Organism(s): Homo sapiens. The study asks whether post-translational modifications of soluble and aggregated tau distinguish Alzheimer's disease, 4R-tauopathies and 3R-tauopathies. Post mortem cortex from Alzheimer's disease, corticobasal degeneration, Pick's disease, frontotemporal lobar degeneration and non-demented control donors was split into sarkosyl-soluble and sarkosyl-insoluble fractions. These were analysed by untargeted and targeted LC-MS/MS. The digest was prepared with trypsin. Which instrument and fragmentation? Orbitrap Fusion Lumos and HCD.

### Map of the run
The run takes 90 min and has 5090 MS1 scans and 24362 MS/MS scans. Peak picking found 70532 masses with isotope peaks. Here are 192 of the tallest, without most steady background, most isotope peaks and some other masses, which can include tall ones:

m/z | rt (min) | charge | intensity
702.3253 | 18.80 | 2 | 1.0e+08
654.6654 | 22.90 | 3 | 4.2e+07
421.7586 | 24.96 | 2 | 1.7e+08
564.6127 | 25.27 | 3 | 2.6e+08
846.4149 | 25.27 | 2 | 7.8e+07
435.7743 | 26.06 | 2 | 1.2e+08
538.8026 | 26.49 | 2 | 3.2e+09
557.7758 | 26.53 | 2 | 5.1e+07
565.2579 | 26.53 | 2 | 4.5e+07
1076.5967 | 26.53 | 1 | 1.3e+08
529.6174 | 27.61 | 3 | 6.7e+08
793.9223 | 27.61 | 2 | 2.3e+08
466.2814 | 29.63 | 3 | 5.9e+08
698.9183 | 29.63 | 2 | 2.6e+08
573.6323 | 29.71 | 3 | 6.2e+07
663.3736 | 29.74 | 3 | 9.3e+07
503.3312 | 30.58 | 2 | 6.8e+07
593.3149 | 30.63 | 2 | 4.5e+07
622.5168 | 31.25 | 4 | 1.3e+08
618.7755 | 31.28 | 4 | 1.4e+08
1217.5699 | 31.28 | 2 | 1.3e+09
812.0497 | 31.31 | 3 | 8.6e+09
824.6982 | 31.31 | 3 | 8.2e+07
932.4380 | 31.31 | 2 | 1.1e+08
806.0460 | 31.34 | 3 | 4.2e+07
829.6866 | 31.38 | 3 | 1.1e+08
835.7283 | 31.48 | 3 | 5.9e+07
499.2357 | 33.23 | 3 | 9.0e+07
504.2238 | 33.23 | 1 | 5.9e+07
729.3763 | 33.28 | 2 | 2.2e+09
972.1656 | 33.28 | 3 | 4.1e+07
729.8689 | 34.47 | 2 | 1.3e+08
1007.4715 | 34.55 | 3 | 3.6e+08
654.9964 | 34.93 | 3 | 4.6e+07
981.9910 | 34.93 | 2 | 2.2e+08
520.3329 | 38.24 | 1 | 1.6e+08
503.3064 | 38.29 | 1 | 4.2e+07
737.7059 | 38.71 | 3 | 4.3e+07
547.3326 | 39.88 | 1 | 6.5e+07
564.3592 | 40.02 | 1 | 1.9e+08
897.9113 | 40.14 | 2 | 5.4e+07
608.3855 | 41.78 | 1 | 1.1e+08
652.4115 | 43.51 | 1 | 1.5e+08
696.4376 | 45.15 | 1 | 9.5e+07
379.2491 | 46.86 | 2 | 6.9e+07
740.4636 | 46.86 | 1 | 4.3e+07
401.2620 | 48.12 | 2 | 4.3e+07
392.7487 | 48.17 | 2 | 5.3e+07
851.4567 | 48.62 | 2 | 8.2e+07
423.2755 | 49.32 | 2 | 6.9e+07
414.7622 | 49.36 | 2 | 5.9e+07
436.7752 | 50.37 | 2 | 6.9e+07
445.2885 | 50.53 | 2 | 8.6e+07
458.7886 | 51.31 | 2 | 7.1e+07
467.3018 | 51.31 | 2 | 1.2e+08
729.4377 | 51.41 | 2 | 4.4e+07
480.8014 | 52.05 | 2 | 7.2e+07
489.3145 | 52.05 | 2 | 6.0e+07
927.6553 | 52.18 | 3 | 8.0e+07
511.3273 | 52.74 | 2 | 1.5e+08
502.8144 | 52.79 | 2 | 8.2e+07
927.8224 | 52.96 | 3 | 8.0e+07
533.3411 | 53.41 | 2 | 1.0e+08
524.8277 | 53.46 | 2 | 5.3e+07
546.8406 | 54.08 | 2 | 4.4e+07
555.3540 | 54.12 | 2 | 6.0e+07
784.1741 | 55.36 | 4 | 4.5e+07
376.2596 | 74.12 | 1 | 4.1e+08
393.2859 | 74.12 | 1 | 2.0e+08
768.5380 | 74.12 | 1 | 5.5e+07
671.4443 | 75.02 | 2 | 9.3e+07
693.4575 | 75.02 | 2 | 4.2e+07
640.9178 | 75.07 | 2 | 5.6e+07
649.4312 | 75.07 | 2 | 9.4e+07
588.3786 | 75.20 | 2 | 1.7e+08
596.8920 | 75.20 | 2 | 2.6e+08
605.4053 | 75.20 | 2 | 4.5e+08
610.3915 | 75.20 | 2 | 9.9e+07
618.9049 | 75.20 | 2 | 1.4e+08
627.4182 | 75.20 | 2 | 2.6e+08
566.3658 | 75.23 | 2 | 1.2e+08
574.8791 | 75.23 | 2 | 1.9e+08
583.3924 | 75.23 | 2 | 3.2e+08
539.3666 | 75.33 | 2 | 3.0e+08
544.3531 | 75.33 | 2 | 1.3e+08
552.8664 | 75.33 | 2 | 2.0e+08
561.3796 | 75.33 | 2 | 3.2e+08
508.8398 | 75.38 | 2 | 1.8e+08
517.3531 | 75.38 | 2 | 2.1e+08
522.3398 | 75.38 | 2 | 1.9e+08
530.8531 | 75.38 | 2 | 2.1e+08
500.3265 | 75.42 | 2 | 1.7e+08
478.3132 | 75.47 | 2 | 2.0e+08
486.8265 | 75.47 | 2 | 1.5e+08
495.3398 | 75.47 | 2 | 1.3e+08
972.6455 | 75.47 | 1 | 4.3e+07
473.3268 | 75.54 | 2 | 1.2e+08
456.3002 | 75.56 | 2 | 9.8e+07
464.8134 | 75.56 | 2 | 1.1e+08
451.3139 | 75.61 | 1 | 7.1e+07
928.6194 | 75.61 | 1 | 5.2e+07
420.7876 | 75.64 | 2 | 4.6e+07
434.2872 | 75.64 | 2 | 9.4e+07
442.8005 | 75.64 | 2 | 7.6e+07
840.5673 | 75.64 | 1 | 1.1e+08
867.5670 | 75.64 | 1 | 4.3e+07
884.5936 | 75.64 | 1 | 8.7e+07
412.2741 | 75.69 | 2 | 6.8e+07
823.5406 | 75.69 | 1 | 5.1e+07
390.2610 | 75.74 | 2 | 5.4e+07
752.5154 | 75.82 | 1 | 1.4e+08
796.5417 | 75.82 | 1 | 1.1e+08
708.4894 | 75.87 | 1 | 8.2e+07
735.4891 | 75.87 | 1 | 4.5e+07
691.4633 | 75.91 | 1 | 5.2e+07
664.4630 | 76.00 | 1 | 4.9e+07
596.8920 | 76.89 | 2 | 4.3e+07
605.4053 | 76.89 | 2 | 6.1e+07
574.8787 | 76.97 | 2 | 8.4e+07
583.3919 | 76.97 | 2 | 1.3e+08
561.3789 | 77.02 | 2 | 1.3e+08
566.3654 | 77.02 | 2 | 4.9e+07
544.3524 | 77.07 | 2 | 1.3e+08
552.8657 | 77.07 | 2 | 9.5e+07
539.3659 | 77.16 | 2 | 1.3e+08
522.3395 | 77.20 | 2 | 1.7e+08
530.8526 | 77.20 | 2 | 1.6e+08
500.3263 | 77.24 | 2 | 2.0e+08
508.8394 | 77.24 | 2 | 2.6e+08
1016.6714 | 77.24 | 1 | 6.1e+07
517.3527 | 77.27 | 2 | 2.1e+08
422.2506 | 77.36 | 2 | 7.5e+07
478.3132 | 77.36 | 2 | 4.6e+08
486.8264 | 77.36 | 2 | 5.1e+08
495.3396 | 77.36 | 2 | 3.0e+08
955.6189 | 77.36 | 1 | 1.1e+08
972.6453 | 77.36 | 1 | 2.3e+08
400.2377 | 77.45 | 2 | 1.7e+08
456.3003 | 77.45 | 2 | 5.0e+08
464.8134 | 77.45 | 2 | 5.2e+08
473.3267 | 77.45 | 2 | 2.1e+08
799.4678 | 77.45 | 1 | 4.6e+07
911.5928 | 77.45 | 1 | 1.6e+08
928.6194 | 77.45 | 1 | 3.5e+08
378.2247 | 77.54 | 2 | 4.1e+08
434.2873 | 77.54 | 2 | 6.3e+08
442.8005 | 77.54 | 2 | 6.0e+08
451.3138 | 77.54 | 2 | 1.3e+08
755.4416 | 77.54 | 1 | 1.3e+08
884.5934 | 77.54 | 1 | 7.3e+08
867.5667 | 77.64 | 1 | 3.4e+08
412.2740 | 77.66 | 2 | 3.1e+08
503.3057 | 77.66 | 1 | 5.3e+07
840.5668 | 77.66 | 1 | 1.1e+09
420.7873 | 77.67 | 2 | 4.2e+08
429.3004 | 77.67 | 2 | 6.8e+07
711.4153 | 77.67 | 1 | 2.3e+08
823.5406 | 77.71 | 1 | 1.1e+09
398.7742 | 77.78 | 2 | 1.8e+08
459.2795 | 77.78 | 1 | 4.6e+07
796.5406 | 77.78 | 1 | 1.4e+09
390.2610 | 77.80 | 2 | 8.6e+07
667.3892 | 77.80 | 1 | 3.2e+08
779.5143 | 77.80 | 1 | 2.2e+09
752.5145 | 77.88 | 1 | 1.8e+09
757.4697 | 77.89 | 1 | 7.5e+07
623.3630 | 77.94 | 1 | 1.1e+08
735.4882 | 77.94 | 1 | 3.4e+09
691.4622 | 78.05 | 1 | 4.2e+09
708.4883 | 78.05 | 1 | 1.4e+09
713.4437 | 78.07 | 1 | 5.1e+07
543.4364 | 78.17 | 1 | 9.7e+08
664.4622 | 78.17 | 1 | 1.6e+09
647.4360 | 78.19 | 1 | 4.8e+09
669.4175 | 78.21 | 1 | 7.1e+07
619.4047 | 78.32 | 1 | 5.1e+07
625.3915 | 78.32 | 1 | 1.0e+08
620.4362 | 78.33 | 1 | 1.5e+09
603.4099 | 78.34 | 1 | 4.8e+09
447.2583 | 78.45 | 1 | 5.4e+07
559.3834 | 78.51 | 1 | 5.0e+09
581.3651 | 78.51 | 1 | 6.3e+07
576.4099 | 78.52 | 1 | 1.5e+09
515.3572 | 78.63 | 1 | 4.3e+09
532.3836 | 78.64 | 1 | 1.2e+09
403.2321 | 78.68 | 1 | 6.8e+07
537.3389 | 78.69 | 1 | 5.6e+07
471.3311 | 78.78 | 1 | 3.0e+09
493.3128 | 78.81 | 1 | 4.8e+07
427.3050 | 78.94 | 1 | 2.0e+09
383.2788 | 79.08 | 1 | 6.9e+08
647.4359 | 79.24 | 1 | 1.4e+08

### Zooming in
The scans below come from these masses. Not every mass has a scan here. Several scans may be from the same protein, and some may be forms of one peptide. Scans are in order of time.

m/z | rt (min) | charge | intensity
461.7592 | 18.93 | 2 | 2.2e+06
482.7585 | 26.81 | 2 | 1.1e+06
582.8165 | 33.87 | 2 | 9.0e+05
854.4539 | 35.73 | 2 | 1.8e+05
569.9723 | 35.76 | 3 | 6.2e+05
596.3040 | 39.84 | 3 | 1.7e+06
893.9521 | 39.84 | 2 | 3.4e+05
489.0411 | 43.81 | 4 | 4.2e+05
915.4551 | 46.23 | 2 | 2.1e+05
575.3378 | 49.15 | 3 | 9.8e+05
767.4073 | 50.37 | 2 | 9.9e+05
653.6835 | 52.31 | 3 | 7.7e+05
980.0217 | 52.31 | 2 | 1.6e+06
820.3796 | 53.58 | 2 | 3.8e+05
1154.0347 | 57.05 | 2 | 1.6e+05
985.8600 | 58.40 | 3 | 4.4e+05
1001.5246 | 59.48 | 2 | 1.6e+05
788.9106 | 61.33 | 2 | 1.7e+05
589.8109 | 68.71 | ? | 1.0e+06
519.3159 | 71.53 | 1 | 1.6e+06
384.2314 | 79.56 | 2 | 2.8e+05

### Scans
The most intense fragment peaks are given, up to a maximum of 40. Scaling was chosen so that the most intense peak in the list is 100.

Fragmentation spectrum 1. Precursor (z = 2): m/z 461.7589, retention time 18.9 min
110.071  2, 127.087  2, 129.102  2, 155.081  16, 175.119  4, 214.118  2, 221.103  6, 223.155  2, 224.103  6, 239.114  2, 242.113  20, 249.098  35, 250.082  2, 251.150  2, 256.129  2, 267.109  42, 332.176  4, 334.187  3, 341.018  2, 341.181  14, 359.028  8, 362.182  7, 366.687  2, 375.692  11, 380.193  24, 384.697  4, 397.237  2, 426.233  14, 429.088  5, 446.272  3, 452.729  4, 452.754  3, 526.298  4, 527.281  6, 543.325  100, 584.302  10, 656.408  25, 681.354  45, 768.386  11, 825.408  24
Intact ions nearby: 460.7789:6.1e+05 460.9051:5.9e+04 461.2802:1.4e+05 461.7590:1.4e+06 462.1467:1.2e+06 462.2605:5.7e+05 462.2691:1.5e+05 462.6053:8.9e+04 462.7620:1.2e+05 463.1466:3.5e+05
Sequence: EHIPGTLR - 99%
Source protein: Pyruvate dehydrogenase protein X component, mitochondrial (PDHX, O00330)
Fragment matches: imm. H 110.071, internal-PG-CO 127.087, internal-PG 155.081, y1 175.119, internal-HI-CO 223.155, a2 239.114, b2-H2O 249.098, internal-HI 251.150, internal-PGT 256.129, b2 267.109, b3-H2O 362.182, b3 380.193, y7++ 397.237, y4 446.272, prec-H2O++ 452.754, y5-NH3 526.298, y5 543.325, y6 656.408

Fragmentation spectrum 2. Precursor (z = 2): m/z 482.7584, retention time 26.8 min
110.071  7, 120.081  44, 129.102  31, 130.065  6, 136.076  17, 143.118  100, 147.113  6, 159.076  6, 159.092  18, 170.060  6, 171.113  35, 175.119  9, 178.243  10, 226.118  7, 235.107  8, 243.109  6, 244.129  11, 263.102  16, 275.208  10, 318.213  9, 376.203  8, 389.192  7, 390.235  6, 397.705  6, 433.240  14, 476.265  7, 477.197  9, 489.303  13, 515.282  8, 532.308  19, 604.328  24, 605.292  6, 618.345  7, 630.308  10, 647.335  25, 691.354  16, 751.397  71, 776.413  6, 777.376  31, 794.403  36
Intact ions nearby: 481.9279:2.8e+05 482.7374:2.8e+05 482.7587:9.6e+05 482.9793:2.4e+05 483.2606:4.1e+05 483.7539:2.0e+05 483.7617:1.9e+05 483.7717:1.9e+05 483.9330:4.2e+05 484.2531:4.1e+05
Sequence: LGFTIDNGK - 95%
Source protein: Dynein axonemal heavy chain 17 (DNAH17, Q9UFH2)
Fragment matches: imm. F 120.081, y1-H2O 129.102, a2 143.118, y1 147.113, b2 171.113, y7-NH3++ 389.192, y7++ 397.705, b5 532.308, y6-NH3 630.308, b6 647.335, y7-NH3 777.376, y7 794.403

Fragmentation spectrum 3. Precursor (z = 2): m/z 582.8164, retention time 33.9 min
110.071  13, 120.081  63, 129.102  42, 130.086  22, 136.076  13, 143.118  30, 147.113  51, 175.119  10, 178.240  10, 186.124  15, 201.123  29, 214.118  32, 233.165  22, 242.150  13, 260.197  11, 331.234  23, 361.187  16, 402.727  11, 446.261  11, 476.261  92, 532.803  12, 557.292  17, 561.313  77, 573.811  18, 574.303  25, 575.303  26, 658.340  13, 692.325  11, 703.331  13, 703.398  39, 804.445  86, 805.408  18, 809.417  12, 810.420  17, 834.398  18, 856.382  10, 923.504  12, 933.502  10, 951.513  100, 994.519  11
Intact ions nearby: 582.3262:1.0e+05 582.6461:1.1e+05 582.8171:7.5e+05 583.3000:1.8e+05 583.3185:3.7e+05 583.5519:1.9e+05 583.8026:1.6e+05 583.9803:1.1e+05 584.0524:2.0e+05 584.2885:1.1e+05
Sequence: (carb)-GIFTKEDALK - 90%
Source protein: Pyruvate dehydrogenase protein X component, mitochondrial (PDHX, O00330)
Fragment matches: imm. F 120.081, y1-H2O 129.102, y1-NH3 130.086, y1 147.113, a2 186.124, b2 214.118, y2 260.197, y3 331.234, b3 361.187, y7++ 402.727, y4 446.261, y8++ 476.261, y9++ 532.803, y5-H2O 557.292, prec-H2O++ 573.811, prec-NH3++ 574.303, y5 575.303, y6 703.398, y7 804.445, b7 834.398, y8-H2O 933.502, y8 951.513

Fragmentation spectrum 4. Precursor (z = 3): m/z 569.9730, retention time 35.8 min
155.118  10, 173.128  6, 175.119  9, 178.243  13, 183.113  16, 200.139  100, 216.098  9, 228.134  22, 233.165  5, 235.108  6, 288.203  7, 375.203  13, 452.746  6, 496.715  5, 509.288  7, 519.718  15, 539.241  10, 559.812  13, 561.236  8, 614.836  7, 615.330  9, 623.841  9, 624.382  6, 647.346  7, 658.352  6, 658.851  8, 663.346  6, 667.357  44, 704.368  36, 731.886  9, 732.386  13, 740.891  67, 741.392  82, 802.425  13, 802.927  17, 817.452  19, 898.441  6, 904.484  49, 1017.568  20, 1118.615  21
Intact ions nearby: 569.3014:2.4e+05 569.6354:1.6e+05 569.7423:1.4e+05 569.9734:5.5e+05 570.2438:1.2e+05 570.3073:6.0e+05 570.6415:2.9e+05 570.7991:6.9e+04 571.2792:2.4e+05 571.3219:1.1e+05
Sequence: NLFSQTLSLGSQKER - 99%
Source protein: NAD-dependent protein deacetylase sirtuin-2 (SIRT2, Q8IXJ6)
Fragment matches: y1 175.119, a2 200.139, internal-SQ 216.098, b2 228.134, internal-FS 235.108, b3 375.203, y8++ 452.746, y9++ 509.288, y10++ 559.812, y11-H2O++ 614.836, y11-NH3++ 615.330, y11++ 623.841, y5 647.346, y12-H2O++ 658.352, y12-H2O++ isotope 658.851, y12++ 667.357, y6 704.368, y13-H2O++ 731.886, y13-H2O++ isotope 732.386, y13++ 740.891, y13++ isotope 741.392, y7 817.452, y8 904.484, y9 1017.568, y10 1118.615

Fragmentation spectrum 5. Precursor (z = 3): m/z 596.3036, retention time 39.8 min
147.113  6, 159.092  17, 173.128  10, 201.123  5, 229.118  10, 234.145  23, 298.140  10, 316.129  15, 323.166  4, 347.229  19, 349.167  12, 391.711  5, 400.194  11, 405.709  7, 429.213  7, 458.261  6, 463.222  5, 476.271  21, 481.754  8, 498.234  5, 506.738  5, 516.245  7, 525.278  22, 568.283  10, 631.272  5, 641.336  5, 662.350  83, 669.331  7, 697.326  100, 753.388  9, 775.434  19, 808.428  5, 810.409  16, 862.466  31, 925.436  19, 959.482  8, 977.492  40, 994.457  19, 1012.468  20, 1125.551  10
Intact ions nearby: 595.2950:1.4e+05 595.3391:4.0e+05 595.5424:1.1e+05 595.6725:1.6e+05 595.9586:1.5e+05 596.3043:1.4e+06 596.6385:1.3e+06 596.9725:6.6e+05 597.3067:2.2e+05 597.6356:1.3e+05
Sequence: GDARPAEIDSLWEISK - 99%
Source protein: NADH dehydrogenase [ubiquinone] flavoprotein 1, mitochondrial (NDUFV1, P49821)
Fragment matches: y1 147.113, imm. W 159.092, internal-SL-CO 173.128, internal-SL 201.123, internal-ID 229.118, y2 234.145, internal-PAE 298.140, internal-WE 316.129, y5-NH3++ 323.166, y3 347.229, b7++ 349.167, b4 400.194, b8++ 405.709, internal-LWE 429.213, y4-H2O 458.261, b9++ 463.222, y4 476.271, b10++ 506.738, internal-SLWE 516.245, b6 568.283, y5 662.350, a7 669.331, b7 697.326, y6 775.434, b8 810.409, y7 862.466, b9 925.436, y8-H2O 959.482, y8 977.492, b10-H2O 994.457, b10 1012.468, b11 1125.551

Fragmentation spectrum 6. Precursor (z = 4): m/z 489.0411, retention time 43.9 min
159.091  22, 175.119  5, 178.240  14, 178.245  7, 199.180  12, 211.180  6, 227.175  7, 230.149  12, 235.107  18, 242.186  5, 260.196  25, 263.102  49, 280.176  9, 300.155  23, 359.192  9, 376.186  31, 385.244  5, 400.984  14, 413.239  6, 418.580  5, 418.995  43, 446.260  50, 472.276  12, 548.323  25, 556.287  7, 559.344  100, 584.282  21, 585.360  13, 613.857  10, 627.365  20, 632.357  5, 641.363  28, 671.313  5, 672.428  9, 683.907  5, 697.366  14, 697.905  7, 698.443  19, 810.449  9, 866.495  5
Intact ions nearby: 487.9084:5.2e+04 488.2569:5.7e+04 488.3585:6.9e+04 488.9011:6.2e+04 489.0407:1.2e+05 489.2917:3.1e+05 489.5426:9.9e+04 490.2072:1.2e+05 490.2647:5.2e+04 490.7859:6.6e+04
Sequence: TKEILLKGPDWILGEIK - 99%
Source protein: NADH dehydrogenase [ubiquinone] flavoprotein 1, mitochondrial (NDUFV1, P49821)
Fragment matches: imm. W 159.091, internal-IL-CO 199.180, internal-IL 227.175, b2 230.149, y2-H2O 242.186, y2 260.196, y5++ 280.176, internal-LGE 300.155, b3 359.192, internal-ILGE 413.239, y4 446.260, b4 472.276, b10++ 548.323, y5 559.344, b5 585.360, b11-H2O++ 632.357, b11++ 641.363, y6 672.428, b12++ 697.905, b6 698.443

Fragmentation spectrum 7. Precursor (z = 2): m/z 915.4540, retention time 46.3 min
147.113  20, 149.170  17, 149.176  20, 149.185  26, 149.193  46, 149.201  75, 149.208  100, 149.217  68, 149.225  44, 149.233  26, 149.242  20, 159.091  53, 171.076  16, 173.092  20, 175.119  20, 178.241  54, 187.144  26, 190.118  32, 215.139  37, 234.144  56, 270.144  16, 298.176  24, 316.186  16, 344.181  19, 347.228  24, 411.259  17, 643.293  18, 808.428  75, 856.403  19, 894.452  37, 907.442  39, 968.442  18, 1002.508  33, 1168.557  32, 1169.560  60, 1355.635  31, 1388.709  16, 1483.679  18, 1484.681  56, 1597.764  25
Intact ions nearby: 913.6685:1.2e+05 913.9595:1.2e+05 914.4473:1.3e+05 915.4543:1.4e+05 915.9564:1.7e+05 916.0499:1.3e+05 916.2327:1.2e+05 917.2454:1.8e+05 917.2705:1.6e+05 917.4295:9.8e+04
Sequence: unidentified

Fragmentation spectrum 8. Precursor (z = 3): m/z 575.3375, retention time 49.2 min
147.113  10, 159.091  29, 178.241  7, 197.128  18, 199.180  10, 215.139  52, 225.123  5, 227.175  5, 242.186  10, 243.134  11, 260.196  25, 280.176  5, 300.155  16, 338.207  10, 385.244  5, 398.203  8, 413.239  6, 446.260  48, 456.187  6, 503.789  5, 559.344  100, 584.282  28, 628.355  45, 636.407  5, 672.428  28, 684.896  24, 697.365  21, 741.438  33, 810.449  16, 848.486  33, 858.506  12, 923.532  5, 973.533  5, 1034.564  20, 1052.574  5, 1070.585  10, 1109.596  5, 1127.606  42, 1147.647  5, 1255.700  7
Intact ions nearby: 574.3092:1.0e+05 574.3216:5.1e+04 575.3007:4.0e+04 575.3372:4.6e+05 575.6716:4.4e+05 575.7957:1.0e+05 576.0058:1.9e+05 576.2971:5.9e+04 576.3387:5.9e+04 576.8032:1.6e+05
Against scan 6, this peptide measures about 229.14 Da lighter. Recurring here: scan 6's y2, y4, y5, y5++ and y6. Moved by the same mass: that scan's b4 to 243.134 (b2 here).
Sequence: EILLKGPDWILGEIK - 99%
Source protein: NADH dehydrogenase [ubiquinone] flavoprotein 1, mitochondrial (NDUFV1, P49821)
Fragment matches: y1 147.113, imm. W 159.091, internal-IL-CO 199.180, a2 215.139, b2-H2O 225.123, internal-IL 227.175, y2-H2O 242.186, b2 243.134, y2 260.196, y5++ 280.176, internal-LGE 300.155, b3-H2O 338.207, internal-KGPD 398.203, internal-ILGE 413.239, y4 446.260, internal-GPDW 456.187, y5 559.344, y11++ 628.355, b6-H2O 636.407, y6 672.428, y12++ 684.896, y13++ 741.438, b8-H2O 848.486, y7 858.506, y8 973.533, b9-H2O 1034.564, b9 1052.574, y9 1070.585, y10-H2O 1109.596, y10 1127.606, b10-H2O 1147.647, y11 1255.700

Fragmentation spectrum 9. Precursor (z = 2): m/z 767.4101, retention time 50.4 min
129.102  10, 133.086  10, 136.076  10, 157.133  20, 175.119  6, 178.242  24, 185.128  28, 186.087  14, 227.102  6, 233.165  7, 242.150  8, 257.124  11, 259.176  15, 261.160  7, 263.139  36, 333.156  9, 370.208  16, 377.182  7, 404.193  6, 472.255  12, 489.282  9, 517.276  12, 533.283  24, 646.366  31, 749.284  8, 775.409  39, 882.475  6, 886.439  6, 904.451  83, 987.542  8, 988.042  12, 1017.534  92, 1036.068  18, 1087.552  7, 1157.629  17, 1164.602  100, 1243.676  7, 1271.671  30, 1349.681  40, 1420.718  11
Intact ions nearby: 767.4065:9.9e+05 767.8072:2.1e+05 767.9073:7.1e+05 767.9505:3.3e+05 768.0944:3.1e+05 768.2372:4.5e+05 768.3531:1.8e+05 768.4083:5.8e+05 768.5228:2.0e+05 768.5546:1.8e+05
Sequence: LAGQFLEELRNPF - 99%
Source protein: Myelin-oligodendrocyte glycoprotein (MOG, Q16653)
Fragment matches: a2 157.133, b2 185.128, internal-GQ 186.087, internal-FL-CO 233.165, b3 242.150, internal-AGQ 257.124, internal-FL 261.160, y2 263.139, internal-GQF 333.156, b4 370.208, y3 377.182, internal-AGQF 404.193, a5 489.282, b5 517.276, y4 533.283, y5 646.366, y6 775.409, y7-H2O 886.439, y7 904.451, y8 1017.534, b10 1157.629, y9 1164.602, a11 1243.676, b11 1271.671, y11 1349.681, y12 1420.718

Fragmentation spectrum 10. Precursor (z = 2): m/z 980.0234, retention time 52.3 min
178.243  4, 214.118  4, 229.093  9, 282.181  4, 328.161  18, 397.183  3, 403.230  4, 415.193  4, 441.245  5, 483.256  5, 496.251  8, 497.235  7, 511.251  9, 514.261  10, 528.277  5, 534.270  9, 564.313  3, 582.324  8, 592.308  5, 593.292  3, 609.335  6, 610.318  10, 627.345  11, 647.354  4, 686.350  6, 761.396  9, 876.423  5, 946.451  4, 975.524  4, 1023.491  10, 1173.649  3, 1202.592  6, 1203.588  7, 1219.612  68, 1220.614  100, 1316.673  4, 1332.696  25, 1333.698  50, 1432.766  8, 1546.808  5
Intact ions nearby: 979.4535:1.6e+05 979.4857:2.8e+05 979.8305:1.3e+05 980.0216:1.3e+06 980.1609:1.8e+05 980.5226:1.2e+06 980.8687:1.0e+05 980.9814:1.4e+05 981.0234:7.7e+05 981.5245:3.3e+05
Sequence: ISVNNVLPVFDNLMQQK - 99%
Source protein: Cathepsin D (CTSD, P07339)
Fragment matches: b3-H2O 282.181, internal-VNN 328.161, y3 403.230, internal-SVNN 415.193, internal-NNVL 441.245, b5-NH3 511.251, b5 528.277, y4 534.270, b6-H2O 609.335, b6 627.345, y5 647.354, internal-PVFDNL 686.350, y6 761.396, y7 876.423, y8 1023.491, y10-NH3 1202.592, y10-NH3 isotope 1203.588, y10 1219.612, y10 isotope 1220.614, y11 1332.696

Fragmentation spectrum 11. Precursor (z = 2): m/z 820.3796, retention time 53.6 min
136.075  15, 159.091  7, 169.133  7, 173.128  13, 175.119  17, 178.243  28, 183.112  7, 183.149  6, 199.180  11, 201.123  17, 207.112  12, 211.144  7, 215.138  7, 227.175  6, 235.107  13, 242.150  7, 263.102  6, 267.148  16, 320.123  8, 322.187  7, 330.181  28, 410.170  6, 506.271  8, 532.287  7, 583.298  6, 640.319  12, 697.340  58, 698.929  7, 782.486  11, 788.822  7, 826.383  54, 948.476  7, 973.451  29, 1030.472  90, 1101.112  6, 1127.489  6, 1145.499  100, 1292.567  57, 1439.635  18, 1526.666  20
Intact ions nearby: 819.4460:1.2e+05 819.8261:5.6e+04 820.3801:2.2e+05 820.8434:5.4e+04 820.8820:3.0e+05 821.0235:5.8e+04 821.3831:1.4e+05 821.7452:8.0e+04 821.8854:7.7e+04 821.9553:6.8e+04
Sequence: ISFFDGFEGGFNFR - 99%
Source protein: Laminin subunit alpha-4 (LAMA4, Q16363)
Fragment matches: a2 173.128, y1 175.119, b2-H2O 183.112, b2 201.123, internal-SF-CO 207.112, internal-SF 235.107, internal-FD 263.102, internal-FDG 320.123, y2 322.187, b3-H2O 330.181, internal-FFD 410.170, y4 583.298, y5 640.319, y6 697.340, y7 826.383, y8 973.451, y9 1030.472, y10-H2O 1127.489, y10 1145.499, y11 1292.567, y12 1439.635, y13 1526.666

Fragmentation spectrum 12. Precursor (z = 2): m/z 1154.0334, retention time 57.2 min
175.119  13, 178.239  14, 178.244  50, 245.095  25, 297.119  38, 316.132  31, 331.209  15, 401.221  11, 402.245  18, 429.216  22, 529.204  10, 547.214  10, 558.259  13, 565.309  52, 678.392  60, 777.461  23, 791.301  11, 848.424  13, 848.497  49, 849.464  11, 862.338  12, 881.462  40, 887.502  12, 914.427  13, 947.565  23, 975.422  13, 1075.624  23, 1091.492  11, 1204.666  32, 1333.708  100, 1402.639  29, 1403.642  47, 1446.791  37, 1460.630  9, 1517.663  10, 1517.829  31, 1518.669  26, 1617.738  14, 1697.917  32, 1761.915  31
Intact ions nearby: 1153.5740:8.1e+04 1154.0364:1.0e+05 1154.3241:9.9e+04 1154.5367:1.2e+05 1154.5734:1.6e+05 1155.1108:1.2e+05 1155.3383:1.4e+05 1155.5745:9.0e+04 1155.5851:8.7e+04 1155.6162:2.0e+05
Sequence: FLN(deam)DSIVDPVDSEWFGFYR - 60%
Source protein: Palmitoyl-protein thioesterase 1 (PPT1, P50897), if the peptide is right
Fragment matches: y1 175.119, y8 1091.492, y11 1402.639, y11 isotope 1403.642, y12 1517.663

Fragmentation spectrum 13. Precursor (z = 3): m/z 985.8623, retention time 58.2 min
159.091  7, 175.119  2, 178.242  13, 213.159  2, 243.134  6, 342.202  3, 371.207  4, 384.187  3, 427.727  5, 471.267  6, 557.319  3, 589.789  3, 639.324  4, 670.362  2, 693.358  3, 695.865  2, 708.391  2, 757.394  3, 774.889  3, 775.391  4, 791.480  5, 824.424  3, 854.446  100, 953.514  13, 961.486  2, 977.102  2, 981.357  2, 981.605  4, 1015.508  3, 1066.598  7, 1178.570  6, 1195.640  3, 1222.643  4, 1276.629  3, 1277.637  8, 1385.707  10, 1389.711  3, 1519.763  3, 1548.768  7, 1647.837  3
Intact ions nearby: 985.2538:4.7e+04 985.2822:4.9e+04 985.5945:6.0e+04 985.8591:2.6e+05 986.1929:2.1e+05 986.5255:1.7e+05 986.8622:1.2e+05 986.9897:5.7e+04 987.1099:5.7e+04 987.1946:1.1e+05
Sequence: LAWPPLLTADSGYYVLELVPSAQPGAAR - 99%
Source protein: von Willebrand factor A domain-containing protein 1 (VWA1, Q6PCB0)
Fragment matches: imm. W 159.091, y1 175.119, internal-VL 213.159, internal-LE 243.134, internal-VLE 342.202, b3 371.207, internal-PSAQ 384.187, y9++ 427.727, y5 471.267, y7 670.362, y8 757.394, b7 791.480, y9 854.446, y10 953.514, y11 1066.598, y12 1195.640, b12 1222.643, b13 1385.707, b14 1548.768, b15 1647.837

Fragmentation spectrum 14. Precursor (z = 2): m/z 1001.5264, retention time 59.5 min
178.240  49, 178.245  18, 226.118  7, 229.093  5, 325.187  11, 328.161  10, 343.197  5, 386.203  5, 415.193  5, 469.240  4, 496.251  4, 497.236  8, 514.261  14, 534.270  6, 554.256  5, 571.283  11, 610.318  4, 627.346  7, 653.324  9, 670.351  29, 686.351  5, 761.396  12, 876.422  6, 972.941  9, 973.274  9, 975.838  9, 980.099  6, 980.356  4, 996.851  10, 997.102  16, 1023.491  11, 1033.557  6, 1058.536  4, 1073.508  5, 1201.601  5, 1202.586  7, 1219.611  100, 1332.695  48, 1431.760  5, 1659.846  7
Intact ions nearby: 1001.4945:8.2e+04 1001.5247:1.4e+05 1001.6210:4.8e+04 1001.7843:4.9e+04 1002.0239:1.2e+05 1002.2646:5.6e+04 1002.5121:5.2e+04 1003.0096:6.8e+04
Relative to scan 10, this peptide measures about 43.01 Da heavier. Shared peaks include scan 10's y4, y6, y7, y8, y10 and y11. Moved by the same mass: that scan's b5 to 571.283, b6 to 670.351.
Sequence: (carb)-ISVNNVLPVFDNLMQQK - 70%
Source protein: Cathepsin D (CTSD, P07339), if the peptide is right
Fragment matches: b2-H2O 226.118, internal-NN 229.093, b3-H2O 325.187, internal-VNN 328.161, b3 343.197, y3-NH3 386.203, internal-SVNN 415.193, y4 534.270, b5-NH3 554.256, b5 571.283, b6-NH3 653.324, b6 670.351, internal-PVFDNL 686.351, y6 761.396, y7 876.422, y8 1023.491, y10-H2O 1201.601, y10-NH3 1202.586, y10 1219.611, y11 1332.695, y12 1431.760, y14 1659.846

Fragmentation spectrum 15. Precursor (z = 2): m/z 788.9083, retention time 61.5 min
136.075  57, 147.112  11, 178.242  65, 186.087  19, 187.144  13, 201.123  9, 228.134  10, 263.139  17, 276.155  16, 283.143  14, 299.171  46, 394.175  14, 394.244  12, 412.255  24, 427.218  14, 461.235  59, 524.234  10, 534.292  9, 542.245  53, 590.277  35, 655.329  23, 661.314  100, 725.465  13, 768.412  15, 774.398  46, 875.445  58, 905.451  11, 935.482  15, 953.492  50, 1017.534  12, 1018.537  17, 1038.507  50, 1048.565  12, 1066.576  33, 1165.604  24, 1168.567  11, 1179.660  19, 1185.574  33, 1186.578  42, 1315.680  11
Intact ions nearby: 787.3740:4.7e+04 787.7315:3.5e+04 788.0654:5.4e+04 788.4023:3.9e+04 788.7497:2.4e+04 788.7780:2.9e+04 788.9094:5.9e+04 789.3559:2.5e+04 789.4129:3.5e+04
Sequence: unidentified

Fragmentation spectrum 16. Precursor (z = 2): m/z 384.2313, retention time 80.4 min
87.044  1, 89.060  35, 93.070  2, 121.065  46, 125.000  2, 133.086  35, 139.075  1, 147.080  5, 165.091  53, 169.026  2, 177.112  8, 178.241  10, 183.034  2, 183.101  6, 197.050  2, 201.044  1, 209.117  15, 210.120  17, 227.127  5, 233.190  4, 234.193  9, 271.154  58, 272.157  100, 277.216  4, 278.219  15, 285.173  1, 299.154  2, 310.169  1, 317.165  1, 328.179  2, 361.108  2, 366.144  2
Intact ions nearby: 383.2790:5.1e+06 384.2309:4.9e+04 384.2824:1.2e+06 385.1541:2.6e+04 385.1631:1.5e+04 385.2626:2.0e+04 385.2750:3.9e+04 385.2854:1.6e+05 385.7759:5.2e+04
Sequence: unknown

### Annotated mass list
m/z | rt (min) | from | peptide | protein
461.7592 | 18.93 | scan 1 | EHIPGTLR | PDHX
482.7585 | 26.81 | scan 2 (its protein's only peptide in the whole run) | LGFTIDNGK | DNAH17 (rests on one peptide)
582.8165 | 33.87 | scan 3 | (carb)-GIFTKEDALK | PDHX
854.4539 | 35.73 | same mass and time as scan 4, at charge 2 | NLFSQTLSLGSQKER | SIRT2
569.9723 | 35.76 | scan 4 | NLFSQTLSLGSQKER | SIRT2
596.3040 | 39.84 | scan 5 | GDARPAEIDSLWEISK | NDUFV1
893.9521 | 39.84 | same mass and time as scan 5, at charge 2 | GDARPAEIDSLWEISK | NDUFV1
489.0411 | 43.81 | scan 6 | TKEILLKGPDWILGEIK | NDUFV1
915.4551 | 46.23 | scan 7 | unlabelled | -
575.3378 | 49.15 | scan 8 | EILLKGPDWILGEIK | NDUFV1
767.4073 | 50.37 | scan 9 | LAGQFLEELRNPF | MOG
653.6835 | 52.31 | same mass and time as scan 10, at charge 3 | ISVNNVLPVFDNLMQQK | CTSD
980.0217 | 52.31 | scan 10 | ISVNNVLPVFDNLMQQK | CTSD
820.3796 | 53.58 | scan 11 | ISFFDGFEGGFNFR | LAMA4
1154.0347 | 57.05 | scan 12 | FLN(deam)DSIVDPVDSEWFGFYR (uncertain) | PPT1, if the peptide is right
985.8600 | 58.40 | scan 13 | LAWPPLLTADSGYYVLELVPSAQPGAAR | VWA1
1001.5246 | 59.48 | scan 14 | (carb)-ISVNNVLPVFDNLMQQK (uncertain) | CTSD, if the peptide is right
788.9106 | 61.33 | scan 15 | unlabelled | -
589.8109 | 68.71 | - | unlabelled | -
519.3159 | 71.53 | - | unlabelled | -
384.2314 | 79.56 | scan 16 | unlabelled | -

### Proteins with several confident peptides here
- Scans 1 and 3: 2 peptides of Pyruvate dehydrogenase protein X component, mitochondrial (PDHX, O00330). These scans cover residues 174-181 and 209-218 of its 501 residues.
- Scans 5, 6 and 8: 3 peptides of NADH dehydrogenase [ubiquinone] flavoprotein 1, mitochondrial (NDUFV1, P49821). These scans cover residues 65-81 and 402-417 of its 464 residues.